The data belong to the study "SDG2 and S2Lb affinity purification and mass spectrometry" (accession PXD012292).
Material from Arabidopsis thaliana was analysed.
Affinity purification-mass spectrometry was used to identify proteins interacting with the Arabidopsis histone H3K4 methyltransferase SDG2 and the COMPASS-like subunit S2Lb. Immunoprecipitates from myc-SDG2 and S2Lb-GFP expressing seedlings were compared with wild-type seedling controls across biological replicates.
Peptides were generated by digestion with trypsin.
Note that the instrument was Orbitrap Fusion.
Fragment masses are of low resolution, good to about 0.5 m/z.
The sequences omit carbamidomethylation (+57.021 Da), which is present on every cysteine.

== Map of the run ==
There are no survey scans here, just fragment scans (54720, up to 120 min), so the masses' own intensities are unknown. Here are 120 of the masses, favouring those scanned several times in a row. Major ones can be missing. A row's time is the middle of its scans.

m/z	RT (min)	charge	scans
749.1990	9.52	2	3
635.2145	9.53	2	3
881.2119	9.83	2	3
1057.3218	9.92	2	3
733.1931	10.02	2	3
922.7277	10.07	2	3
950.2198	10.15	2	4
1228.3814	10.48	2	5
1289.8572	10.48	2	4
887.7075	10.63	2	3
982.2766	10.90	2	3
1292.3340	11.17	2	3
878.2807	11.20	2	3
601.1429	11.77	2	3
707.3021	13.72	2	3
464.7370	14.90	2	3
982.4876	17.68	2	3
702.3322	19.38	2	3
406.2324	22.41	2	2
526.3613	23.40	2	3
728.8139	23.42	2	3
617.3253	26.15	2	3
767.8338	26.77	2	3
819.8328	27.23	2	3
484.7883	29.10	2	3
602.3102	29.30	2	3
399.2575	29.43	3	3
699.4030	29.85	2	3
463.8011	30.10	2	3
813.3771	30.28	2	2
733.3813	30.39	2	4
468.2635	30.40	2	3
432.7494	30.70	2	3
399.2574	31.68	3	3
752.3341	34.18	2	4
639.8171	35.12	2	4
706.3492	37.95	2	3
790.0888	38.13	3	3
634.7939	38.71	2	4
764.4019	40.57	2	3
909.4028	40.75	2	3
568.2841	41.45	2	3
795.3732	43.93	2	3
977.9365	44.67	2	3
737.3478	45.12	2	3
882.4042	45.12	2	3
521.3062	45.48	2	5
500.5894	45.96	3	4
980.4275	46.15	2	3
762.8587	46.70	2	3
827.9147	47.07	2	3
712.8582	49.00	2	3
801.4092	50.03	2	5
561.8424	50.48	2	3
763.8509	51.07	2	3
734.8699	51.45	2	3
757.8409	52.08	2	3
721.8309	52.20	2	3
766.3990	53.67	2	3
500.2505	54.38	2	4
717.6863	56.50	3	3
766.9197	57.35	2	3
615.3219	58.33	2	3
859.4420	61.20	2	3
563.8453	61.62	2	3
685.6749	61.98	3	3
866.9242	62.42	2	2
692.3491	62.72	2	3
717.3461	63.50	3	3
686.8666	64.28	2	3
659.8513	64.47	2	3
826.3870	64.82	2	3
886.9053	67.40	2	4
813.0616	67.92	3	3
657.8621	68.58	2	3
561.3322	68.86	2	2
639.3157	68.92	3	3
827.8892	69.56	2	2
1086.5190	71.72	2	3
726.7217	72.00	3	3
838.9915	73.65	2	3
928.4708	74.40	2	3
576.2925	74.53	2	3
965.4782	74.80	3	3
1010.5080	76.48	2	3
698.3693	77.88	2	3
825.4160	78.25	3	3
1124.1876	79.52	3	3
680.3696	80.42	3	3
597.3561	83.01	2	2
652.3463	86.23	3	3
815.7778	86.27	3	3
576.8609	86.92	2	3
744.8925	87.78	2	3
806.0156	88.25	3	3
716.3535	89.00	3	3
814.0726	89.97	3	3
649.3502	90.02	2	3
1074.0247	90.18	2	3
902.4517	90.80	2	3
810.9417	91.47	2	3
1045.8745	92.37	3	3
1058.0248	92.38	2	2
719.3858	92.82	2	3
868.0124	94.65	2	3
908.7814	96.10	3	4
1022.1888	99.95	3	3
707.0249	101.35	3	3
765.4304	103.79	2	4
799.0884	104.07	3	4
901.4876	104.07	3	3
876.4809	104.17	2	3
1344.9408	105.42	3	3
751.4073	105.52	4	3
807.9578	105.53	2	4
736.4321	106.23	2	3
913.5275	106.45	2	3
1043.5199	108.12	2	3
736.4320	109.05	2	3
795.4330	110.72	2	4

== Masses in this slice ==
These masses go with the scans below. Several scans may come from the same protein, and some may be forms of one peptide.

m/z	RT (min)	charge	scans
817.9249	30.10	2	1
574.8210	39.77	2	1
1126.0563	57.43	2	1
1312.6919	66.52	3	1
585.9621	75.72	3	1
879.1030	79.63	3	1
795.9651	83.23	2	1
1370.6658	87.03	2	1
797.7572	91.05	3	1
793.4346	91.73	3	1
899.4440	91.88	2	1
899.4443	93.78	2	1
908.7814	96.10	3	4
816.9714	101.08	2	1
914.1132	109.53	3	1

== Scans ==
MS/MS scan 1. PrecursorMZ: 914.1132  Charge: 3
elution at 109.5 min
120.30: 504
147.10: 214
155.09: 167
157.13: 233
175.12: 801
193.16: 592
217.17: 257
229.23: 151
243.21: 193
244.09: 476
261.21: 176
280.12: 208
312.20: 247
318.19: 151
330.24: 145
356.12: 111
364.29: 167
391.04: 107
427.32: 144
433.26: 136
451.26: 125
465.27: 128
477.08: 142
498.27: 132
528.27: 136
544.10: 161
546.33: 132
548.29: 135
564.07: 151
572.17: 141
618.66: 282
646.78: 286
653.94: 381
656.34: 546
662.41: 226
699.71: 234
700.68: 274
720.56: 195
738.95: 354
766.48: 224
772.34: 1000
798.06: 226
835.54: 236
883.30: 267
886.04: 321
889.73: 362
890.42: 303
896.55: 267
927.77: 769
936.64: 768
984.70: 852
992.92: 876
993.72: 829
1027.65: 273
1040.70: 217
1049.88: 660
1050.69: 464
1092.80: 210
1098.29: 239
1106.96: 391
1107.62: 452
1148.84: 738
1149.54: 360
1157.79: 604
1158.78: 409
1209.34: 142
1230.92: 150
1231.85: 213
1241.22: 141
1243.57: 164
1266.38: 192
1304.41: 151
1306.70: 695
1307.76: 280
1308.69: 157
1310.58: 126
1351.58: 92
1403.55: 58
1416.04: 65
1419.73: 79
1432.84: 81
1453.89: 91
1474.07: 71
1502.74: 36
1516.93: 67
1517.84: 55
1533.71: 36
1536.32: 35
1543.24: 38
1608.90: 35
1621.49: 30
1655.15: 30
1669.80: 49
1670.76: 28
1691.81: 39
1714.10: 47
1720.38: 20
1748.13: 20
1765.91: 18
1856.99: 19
Annotated peaks:
193.16 y2
280.12 y3
427.32 y4
528.27 y5
155.09 b2
1306.70 b12
653.94 b12^2
1403.55 b13
1516.93 b14
1669.80 b15
835.54 b15^2
886.04 b16^2
936.64 b17^2
992.92 b18^2
662.41 b18^3
1049.88 b19^2
1106.96 b20^2
1157.79 b21^2
772.34 b21^3
1230.92 b22^2
364.29 b4-H2O
1040.70 b19-H2O^2
1098.29 b20-H2O^2
1148.84 b21-H2O^2
120.30 imm(F)
1307.76 b12 isotope
1517.84 b14 isotope
1670.76 b15 isotope
Possible sequences:
1. GPLNNWATHLSDPLH[Oxidation]TTIIDTFSSS, probability 0.55
2. GPLNNWATHLSDP[Oxidation]LHTTIIDTFSSS, probability 0.15
3. something else, probability 0.30

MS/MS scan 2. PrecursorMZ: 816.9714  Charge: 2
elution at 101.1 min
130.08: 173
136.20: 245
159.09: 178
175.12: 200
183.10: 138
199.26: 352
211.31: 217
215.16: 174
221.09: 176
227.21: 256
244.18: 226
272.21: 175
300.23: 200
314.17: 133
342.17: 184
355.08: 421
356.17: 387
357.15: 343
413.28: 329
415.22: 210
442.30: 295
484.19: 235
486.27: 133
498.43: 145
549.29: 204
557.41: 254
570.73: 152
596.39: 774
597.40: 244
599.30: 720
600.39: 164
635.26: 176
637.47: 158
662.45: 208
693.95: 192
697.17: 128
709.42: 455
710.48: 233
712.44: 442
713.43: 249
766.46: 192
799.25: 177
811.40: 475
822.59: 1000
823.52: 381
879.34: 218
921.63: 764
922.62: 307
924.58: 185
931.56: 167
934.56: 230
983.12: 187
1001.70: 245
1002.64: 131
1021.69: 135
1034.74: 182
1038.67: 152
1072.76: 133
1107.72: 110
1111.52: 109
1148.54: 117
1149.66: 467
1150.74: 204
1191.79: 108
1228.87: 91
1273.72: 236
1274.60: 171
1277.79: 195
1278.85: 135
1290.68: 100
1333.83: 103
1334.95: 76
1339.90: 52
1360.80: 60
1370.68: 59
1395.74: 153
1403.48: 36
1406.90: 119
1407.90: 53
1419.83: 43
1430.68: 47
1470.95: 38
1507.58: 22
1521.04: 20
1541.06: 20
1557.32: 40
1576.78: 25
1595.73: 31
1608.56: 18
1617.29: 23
Annotated peaks:
175.12 y1
272.21 y2
596.39 y6
709.42 y7
822.59 y8
921.63 y9
1034.74 y10
1149.66 y11
1277.79 y13
1406.90 y14
227.21 b2
413.28 b4
484.19 b5
599.30 b6
712.44 b7
811.40 b8
924.58 b9
199.26 a2
1333.83 a14
597.40 y6 isotope
600.39 b6 isotope
710.48 y7 isotope
713.43 b7 isotope
823.52 y8 isotope
922.62 y9 isotope
1150.74 y11 isotope
1278.85 y13 isotope
1407.90 y14 isotope
Possible sequences:
1. [Acetyl]-ALEGADLVIIPAGVPR, probability 0.90

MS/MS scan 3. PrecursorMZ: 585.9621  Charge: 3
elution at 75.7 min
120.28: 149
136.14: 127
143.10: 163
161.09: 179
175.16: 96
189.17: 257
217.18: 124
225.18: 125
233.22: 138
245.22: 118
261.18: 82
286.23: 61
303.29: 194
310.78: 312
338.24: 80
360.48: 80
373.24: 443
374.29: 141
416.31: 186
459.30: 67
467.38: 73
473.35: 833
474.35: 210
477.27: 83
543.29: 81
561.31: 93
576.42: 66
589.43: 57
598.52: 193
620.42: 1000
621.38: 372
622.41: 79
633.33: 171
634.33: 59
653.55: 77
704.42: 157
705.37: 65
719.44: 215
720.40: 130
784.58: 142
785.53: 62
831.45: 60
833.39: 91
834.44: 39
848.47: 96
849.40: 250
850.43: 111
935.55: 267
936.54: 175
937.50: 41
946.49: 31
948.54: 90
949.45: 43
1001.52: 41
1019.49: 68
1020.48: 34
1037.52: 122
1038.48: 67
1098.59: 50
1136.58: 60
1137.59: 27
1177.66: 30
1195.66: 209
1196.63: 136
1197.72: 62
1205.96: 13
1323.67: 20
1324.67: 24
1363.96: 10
Annotated peaks:
175.16 y1
303.29 y2
416.31 y3
473.35 y4
620.42 y5
310.78 y5^2
719.44 y6
360.48 y6^2
848.47 y7
935.55 y8
1098.59 y9
1195.66 y10
598.52 y10^2
784.58 y13^2
189.17 b2
217.18 b4^2
561.31 b5
1037.52 b9
1136.58 b10
831.45 y7-NH3
459.30 y8-H2O^2
1177.66 y10-H2O
589.43 y10-H2O^2
653.55 y11-H2O^2
543.29 b5-H2O
1019.49 b9-H2O
633.33 b11-H2O^2
161.09 a2
120.28 imm(F)
136.14 imm(Y)
474.35 y4 isotope
621.38 y5 isotope
720.40 y6 isotope
936.54 y8 isotope
1038.48 b9 isotope
1137.59 b10 isotope
1196.63 y10 isotope
Possible sequences:
1. STPFQPYSEVFGIQR, probability 0.50
2. STPFQPYSEVFGLQR, probability 0.50

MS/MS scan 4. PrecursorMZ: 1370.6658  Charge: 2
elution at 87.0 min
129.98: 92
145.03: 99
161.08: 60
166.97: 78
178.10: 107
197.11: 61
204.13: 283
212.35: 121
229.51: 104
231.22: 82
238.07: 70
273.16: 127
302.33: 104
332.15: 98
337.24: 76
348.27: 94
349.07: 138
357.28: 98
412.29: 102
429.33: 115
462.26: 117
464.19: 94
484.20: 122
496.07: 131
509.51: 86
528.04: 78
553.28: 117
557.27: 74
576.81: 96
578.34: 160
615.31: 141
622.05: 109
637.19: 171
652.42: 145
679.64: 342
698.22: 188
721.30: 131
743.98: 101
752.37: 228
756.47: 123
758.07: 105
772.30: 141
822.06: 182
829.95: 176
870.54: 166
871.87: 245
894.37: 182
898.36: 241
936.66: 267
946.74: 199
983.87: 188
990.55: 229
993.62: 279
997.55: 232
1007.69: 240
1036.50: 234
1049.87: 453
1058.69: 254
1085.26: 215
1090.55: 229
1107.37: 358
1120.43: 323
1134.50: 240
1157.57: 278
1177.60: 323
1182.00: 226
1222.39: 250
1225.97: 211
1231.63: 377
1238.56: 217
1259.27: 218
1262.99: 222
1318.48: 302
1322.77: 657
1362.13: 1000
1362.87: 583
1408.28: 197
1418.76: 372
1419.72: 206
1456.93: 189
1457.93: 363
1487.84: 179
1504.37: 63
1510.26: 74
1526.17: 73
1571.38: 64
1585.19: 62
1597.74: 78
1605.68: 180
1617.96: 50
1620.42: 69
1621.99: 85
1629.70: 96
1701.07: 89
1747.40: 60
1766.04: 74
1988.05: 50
Annotated peaks:
756.47 y7
1418.76 y13
698.22 b6
870.54 b8
1007.69 b9
1120.43 b10
1322.77 b12
1049.87 b19^2
1107.37 b20^2
1318.48 b24^2
752.37 b7-NH3
990.55 b9-NH3
1362.13 precursor-H2O^2
Possible sequences:
1. GPLNNW[Oxidation]ATHLSDPLHTTIIDTFSSS, probability 0.55
2. something else, probability 0.45

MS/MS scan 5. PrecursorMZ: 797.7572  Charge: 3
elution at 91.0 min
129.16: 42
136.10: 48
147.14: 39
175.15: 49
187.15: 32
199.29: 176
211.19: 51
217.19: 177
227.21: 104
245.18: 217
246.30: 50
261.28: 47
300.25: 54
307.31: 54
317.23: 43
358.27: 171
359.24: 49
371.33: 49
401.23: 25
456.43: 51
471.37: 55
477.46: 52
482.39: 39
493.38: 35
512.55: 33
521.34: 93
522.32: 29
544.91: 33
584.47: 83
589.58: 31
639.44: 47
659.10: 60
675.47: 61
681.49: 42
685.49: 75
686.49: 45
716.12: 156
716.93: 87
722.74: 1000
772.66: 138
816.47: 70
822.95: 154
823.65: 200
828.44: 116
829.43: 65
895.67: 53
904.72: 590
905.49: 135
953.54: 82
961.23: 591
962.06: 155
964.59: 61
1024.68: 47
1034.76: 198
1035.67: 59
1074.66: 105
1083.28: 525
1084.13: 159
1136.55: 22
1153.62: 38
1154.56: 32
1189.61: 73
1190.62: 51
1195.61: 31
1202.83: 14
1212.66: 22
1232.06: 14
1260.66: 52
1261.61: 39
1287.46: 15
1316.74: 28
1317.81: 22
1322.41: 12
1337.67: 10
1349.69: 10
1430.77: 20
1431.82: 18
Annotated peaks:
175.15 y1
456.43 y4
685.49 y7
816.47 y8
953.54 y9
1024.68 y10
1153.62 y11
1316.74 y12
659.10 y12^2
1430.77 y13
716.12 y13^2
772.66 y14^2
822.95 y15^2
961.23 y17^2
1034.76 y18^2
1083.28 y19^2
722.74 y19^3
227.21 b2
471.37 b4
675.47 b11-H2O^2
199.29 a2
584.47 y6 or b5
904.72 y16^2 or b15^2
136.10 imm(Y)
1154.56 y11 isotope
1317.81 y12 isotope
1431.82 y13 isotope
Possible sequences:
1. ILPFLYTLNYEAHMTGAPIAR, probability 0.90
2. ELSKEFNVLEAGLWNSISLNK, probability 0.05

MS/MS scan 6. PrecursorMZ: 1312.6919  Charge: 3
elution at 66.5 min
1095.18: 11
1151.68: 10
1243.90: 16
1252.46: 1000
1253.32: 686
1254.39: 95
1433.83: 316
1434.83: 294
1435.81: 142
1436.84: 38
Annotated peaks: nothing assigned
Possible sequences: unknown

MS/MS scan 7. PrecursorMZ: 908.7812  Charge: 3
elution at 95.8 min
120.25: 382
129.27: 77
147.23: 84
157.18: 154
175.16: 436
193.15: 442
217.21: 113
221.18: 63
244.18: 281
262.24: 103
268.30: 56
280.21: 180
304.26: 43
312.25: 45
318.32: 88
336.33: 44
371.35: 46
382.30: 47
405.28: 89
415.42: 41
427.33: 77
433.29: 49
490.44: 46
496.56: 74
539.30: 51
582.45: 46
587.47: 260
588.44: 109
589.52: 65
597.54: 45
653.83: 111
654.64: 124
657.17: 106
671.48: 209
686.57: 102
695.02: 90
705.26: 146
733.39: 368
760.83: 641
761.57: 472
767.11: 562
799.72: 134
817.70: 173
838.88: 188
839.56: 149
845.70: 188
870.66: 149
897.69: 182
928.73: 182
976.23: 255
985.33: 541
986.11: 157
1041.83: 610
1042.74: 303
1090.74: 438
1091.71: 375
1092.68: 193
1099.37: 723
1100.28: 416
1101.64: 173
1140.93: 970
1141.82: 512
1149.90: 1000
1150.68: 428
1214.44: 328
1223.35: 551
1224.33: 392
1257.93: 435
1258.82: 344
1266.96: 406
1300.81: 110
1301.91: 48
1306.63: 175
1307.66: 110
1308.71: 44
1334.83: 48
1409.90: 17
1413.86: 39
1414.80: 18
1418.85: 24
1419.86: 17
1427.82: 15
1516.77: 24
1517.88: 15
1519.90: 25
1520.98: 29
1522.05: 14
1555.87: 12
Annotated peaks:
193.15 y2
280.21 y3
427.33 y4
1418.85 y13
268.30 b3
382.30 b4
1306.63 b12
653.83 b12^2
1516.77 b14
928.73 b17^2
985.33 b18^2
657.17 b18^3
1041.83 b19^2
695.02 b19^3
1099.37 b20^2
733.39 b20^3
1149.90 b21^2
1223.35 b22^2
1266.96 b23^2
262.24 y3-H2O
976.23 b18-H2O^2
767.11 b21^3 or y14^2
120.25 imm(F)
1307.66 b12 isotope
1419.86 y13 isotope
1517.88 b14 isotope
Possible sequences:
1. GPLNNWATHLSDPLHTTIIDTFSSS, probability 0.99

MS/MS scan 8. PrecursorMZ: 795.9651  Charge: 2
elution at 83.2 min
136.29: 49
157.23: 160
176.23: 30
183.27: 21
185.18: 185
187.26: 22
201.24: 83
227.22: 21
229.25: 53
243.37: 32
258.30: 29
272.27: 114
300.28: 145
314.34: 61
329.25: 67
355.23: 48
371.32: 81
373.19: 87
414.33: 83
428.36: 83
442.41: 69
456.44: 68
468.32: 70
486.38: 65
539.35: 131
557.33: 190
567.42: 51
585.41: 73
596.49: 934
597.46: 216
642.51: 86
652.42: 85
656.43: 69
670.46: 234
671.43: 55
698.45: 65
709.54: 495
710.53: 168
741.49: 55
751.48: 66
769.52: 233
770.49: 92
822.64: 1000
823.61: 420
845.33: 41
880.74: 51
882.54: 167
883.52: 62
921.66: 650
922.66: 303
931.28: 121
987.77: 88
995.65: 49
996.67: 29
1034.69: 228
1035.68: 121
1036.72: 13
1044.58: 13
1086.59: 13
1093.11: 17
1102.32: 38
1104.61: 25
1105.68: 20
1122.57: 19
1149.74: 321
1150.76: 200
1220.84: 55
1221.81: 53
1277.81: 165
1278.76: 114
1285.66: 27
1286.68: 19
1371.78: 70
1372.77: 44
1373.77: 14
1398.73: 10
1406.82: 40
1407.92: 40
Compared with scan 2, this peptide measures about 42.01 Da lighter. The peaks in common include scan 2's y6, y7, y8, y9, y10, y11, y13 and y14. Moved by the same mass: scan 2's b2 to 185.18, b5 to 442.41, b6 to 557.33, b7 to 670.46, b8 to 769.52.
Annotated peaks:
272.27 y2
428.36 y4
596.49 y6
709.54 y7
822.64 y8
921.66 y9
1034.69 y10
1149.74 y11
1277.81 y13
1406.82 y14
185.18 b2
314.34 b3
442.41 b5
557.33 b6
670.46 b7
769.52 b8
882.54 b9
995.65 b10
539.35 b6-H2O
652.42 b7-H2O
751.48 b8-H2O
414.33 a5
642.51 a7
741.49 a8
157.23 a2 or y1-H2O
371.32 y3 or b4
597.46 y6 isotope
671.43 b7 isotope
710.53 y7 isotope
770.49 b8 isotope
823.61 y8 isotope
883.52 b9 isotope
922.66 y9 isotope
996.67 b10 isotope
1035.68 y10 isotope
1150.76 y11 isotope
1278.76 y13 isotope
1407.92 y14 isotope
Possible sequences:
1. ALEGADLVIIPAGVPR, probability 0.99

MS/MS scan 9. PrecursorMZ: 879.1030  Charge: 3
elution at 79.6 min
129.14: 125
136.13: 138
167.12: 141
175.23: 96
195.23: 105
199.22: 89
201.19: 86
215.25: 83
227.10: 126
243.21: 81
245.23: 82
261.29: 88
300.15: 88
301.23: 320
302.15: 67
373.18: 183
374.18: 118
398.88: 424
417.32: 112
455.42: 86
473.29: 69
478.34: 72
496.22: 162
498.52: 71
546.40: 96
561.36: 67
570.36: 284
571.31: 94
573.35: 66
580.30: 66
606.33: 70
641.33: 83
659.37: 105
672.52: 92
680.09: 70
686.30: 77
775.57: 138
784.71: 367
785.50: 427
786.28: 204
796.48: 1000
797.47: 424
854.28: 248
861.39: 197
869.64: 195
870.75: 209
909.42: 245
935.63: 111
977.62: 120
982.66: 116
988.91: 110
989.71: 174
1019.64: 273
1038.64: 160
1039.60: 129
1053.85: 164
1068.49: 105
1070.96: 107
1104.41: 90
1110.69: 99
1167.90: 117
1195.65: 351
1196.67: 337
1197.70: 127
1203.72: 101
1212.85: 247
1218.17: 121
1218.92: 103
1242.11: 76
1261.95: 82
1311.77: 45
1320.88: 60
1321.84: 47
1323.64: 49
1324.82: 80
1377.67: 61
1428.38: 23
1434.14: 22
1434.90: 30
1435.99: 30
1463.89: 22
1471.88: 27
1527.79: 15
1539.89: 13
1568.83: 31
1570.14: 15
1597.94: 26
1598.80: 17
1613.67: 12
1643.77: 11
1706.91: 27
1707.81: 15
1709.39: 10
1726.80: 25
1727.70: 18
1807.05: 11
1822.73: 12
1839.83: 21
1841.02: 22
Annotated peaks:
301.23 y3
473.29 y5
570.36 y6
796.48 y8
398.88 y8^2
909.42 y9
455.42 y9^2
1038.64 y10
988.91 y17^2
1053.85 y18^2
1218.17 y21^2
1261.95 y22^2
201.19 b2
417.32 b4
659.37 b6
1377.67 b11
1434.90 b12
1597.94 b13
1726.80 b14
1839.83 b15
129.14 y1-H2O
641.33 b6-H2O
1167.90 y20^2 or b20^2
136.13 imm(Y)
571.31 y6 isotope
797.47 y8 isotope
1039.60 y10 isotope
1435.99 b12 isotope
1598.80 b13 isotope
1727.70 b14 isotope
1841.02 b15 isotope
Possible sequences:
1. LSTDLEWFKEQGYEIPEPTAPGK, probability 0.99

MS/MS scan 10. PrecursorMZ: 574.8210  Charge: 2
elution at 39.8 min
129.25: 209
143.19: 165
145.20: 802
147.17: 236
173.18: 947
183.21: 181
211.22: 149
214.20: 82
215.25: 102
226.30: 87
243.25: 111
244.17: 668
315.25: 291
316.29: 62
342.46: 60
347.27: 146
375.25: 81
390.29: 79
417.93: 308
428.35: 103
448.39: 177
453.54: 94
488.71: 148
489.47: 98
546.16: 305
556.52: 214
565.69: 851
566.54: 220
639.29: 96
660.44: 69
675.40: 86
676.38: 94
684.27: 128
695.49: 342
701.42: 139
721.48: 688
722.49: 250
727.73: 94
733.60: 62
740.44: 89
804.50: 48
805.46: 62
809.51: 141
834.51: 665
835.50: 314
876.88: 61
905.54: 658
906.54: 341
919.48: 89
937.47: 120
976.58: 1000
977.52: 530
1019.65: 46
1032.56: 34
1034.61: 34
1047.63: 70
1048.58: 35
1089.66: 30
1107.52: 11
Annotated peaks:
147.17 y1
347.27 y3
448.39 y4
721.48 y6
834.51 y7
417.93 y7^2
905.54 y8
453.54 y8^2
976.58 y9
1047.63 y10
173.18 b2
244.17 b3
315.25 b4
428.35 b5
701.42 b7
129.25 y1-H2O
226.30 b3-H2O
145.20 a2
565.69 precursor-H2O^2
722.49 y6 isotope
835.50 y7 isotope
906.54 y8 isotope
977.52 y9 isotope
1048.58 y10 isotope
Possible sequences:
1. TAAALCLTTVK, probability 0.99

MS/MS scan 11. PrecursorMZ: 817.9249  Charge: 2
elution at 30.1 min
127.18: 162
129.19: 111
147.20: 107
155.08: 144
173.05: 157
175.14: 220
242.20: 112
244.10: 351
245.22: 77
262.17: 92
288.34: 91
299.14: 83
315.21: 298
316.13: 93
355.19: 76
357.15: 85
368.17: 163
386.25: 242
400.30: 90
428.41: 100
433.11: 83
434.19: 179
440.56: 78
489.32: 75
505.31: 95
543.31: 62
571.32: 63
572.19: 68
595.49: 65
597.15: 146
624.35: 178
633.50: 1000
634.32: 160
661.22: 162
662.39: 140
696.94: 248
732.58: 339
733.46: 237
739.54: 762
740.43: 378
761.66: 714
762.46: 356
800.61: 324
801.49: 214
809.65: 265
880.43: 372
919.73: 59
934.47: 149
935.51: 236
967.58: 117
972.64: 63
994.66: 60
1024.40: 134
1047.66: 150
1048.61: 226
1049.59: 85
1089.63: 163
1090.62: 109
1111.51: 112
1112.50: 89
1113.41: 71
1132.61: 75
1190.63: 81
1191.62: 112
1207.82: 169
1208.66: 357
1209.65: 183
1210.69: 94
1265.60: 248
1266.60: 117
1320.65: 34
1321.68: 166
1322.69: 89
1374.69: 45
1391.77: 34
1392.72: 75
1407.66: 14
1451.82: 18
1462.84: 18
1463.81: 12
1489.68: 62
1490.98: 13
Against scan 10, the neutral mass is about 486.21 Da heavier. The peaks in common include scan 10's b2, b3, b4, b5 and y1. Moved by the same mass, divided by the ion's charge: scan 10's y4 to 934.47 (y8 here), y6 to 1207.82 (y10 here), y7 to 1320.65 (y11 here), y7^2 to 661.22 (y11^2 here), y8 to 1391.77 (y12 here).
Annotated peaks:
147.20 y1
262.17 y2
505.31 y4
633.50 y5
732.58 y6
934.47 y8
1047.66 y9
1207.82 y10
1320.65 y11
661.22 y11^2
1391.77 y12
1462.84 y13
173.05 b2
244.10 b3
315.21 b4
428.41 b5
129.19 y1-H2O
1190.63 y10-NH3
595.49 y10-H2O^2
1374.69 y12-NH3
155.08 b2-H2O
571.32 b6-NH3
400.30 a5
634.32 y5 isotope
1463.81 y13 isotope
Possible sequences:
1. TAAALCLTTVKNEDK, probability 0.99

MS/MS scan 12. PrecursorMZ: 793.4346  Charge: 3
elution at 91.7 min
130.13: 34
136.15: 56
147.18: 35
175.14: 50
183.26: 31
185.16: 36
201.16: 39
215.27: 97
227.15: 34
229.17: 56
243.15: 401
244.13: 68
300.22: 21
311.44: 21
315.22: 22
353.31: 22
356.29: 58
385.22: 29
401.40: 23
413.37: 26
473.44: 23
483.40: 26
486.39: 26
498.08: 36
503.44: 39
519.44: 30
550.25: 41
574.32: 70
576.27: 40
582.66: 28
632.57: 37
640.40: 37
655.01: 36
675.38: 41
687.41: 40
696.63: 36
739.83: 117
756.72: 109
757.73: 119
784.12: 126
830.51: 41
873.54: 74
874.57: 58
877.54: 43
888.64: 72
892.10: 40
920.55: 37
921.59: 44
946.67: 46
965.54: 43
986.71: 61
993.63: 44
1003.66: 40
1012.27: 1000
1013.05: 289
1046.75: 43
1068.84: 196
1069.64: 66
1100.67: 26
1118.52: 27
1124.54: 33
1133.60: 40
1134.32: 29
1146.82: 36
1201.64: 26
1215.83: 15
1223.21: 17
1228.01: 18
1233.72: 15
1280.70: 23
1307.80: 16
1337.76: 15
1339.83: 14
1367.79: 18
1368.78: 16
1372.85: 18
Annotated peaks:
175.14 y1
503.44 y4
687.41 y6
986.71 y9
1372.85 y12
1012.27 y18^2
1068.84 y19^2
243.15 b2
356.29 b3
784.12 y14-H2O^2
215.27 a2
Possible sequences:
1. IEIPANRPDLLCLEGLAQSLR, probability 0.99

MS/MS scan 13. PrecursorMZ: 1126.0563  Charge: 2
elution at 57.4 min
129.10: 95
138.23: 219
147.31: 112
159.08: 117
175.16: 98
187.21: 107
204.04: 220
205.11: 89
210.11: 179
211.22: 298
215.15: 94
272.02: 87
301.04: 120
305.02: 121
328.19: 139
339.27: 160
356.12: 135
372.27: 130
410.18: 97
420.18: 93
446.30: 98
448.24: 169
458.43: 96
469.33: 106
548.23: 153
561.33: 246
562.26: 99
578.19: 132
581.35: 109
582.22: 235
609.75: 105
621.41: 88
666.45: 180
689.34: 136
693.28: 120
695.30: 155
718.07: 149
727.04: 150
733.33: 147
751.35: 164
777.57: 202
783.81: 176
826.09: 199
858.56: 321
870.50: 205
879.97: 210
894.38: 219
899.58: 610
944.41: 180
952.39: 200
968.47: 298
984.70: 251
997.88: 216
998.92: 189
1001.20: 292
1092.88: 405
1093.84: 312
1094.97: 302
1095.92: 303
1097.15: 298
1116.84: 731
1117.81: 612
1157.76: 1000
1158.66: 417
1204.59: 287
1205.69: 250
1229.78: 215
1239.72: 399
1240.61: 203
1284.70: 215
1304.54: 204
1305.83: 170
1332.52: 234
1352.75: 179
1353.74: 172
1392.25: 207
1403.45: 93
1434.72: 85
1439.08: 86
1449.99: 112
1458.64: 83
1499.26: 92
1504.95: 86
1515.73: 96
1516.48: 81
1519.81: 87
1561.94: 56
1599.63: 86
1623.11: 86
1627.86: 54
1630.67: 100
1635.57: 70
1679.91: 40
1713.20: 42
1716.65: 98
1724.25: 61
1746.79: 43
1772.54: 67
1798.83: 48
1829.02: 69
Annotated peaks:
147.31 y1
204.04 y2
448.24 y4
561.33 y5
689.34 y6
899.58 y8
1284.70 y11
1798.83 y15
211.22 b2
582.22 b5
1352.75 b11
129.10 y1-H2O
187.21 y2-NH3
693.28 b6-H2O
1116.84 precursor-H2O^2
562.26 y5 isotope
1353.74 b11 isotope
Possible sequences:
1. LPIEEEQQQEQPLQLEDGK, probability 0.99

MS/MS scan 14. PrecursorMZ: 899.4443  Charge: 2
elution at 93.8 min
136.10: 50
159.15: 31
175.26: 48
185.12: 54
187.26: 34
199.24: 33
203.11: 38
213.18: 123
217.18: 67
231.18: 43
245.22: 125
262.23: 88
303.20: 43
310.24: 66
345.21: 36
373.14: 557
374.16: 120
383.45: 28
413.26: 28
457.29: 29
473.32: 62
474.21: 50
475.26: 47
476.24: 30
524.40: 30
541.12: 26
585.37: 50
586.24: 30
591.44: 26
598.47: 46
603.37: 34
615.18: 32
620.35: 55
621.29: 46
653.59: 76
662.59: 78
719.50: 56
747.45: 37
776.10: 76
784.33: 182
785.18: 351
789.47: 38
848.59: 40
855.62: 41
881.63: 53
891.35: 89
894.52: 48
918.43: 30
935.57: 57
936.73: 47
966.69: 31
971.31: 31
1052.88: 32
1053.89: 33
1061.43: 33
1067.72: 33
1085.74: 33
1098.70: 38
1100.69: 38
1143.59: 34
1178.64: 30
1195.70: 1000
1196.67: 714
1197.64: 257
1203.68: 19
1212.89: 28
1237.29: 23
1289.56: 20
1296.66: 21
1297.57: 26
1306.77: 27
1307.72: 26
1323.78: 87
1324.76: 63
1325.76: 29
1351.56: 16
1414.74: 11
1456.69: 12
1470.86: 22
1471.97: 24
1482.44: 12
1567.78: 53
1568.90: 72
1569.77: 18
Annotated peaks:
175.26 y1
303.20 y2
473.32 y4
620.35 y5
719.50 y6
848.59 y7
935.57 y8
1098.70 y9
1195.70 y10
598.47 y10^2
1323.78 y11
662.59 y11^2
1470.86 y12
1567.78 y13
784.33 y13^2
231.18 b2
475.26 b4
918.43 y8-NH3
1306.77 y11-NH3
213.18 b2-H2O
310.24 b3-H2O
457.29 b4-H2O
585.37 b5-H2O
1061.43 b9-H2O
203.11 a2
891.35 precursor-NH3^2
136.10 imm(Y)
1196.67 y10 isotope
1324.76 y11 isotope
1471.97 y12 isotope
Possible sequences:
1. [Acetyl]-STPFQPYSEVFGIQR, probability 0.50
2. [Acetyl]-STPFQPYSEVFGLQR, probability 0.15
3. something else, probability 0.35

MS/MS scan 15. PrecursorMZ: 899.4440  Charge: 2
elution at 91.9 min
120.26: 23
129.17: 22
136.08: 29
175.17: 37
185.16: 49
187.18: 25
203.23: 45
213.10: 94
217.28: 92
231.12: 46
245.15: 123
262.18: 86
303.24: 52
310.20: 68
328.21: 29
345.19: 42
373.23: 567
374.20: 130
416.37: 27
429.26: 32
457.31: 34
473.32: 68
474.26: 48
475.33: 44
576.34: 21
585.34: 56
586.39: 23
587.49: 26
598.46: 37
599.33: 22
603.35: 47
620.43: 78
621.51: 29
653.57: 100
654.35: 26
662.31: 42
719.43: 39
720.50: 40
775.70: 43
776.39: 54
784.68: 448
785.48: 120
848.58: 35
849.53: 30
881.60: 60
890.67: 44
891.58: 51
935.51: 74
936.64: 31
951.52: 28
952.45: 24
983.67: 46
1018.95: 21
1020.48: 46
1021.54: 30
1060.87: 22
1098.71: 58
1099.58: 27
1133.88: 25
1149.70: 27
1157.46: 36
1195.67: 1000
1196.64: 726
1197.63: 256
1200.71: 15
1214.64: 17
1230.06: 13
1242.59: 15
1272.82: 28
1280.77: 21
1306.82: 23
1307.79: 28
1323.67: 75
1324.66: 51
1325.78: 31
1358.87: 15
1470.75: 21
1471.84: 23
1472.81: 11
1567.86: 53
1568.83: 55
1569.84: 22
Annotated peaks:
175.17 y1
303.24 y2
416.37 y3
473.32 y4
620.43 y5
719.43 y6
848.58 y7
935.51 y8
1098.71 y9
1195.67 y10
598.46 y10^2
1323.67 y11
1470.75 y12
1567.86 y13
784.68 y13^2
231.12 b2
328.21 b3
653.57 y11-H2O^2
213.10 b2-H2O
310.20 b3-H2O
457.31 b4-H2O
585.34 b5-H2O
1307.79 b11-H2O
203.23 a2
890.67 precursor-H2O^2
120.26 imm(F)
136.08 imm(Y)
621.51 y5 isotope
936.64 y8 isotope
1099.58 y9 isotope
1196.64 y10 isotope
1324.66 y11 isotope
1471.84 y12 isotope
1568.83 y13 isotope
Possible sequences:
1. [Acetyl]-STPFQPYSEVFGIQR, probability 0.55
2. [Acetyl]-STPFQPYSEVFGLQR, probability 0.15
3. something else, probability 0.30

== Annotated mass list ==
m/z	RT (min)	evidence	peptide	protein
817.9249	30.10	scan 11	TAAALCLTTVKNEDK	RPL7AB
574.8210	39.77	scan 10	TAAALCLTTVK	RPL7AB
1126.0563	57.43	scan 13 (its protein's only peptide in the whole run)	LPIEEEQQQEQPLQLEDGK	AHL15 (rests on one peptide)
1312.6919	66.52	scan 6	no label	-
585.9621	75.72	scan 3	STPFQPYSEVFGIQR (I or L uncertain)	LHCB4.1 (or a close relative)
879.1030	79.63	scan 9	LSTDLEWFKEQGYEIPEPTAPGK	HO1
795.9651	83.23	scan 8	ALEGADLVIIPAGVPR	At1g53240 (or a close relative)
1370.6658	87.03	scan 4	GPLNNW[Oxidation]ATHLSDPLHTTIIDTFSSS (uncertain)	LHCB4.1 (or a close relative), if the peptide is right
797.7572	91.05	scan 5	ILPFLYTLNYEAHMTGAPIAR	XYL1
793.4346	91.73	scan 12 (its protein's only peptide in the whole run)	IEIPANRPDLLCLEGLAQSLR	At1g72550 (rests on one peptide)
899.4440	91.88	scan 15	[Acetyl]-STPFQPYSEVFGIQR (uncertain)	LHCB4.1 (or a close relative), if the peptide is right
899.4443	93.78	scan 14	[Acetyl]-STPFQPYSEVFGIQR (uncertain)	LHCB4.1 (or a close relative), if the peptide is right
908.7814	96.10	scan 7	GPLNNWATHLSDPLHTTIIDTFSSS	LHCB4.1 (or a close relative)
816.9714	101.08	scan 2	[Acetyl]-ALEGADLVIIPAGVPR	At1g53240 (or a close relative)
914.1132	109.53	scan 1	GPLNNWATHLSDPLH[Oxidation]TTIIDTFSSS (uncertain)	LHCB4.1 (or a close relative), if the peptide is right

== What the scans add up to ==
- Scans 3 and 7: 2 peptides of Chlorophyll a-b binding protein CP29.1, chloroplastic (LHCB4.1, Q07473). These scans cover residues 121-135 and 266-290 of its 290 residues. Each could also come from a close relative. Scans 1, 4, 14 and 15 may belong here too.
- Scans 10 and 11: 2 peptides of Large ribosomal subunit protein eL8y (RPL7AB, Q9LZH9). These scans cover residues 188-202 of its 256 residues.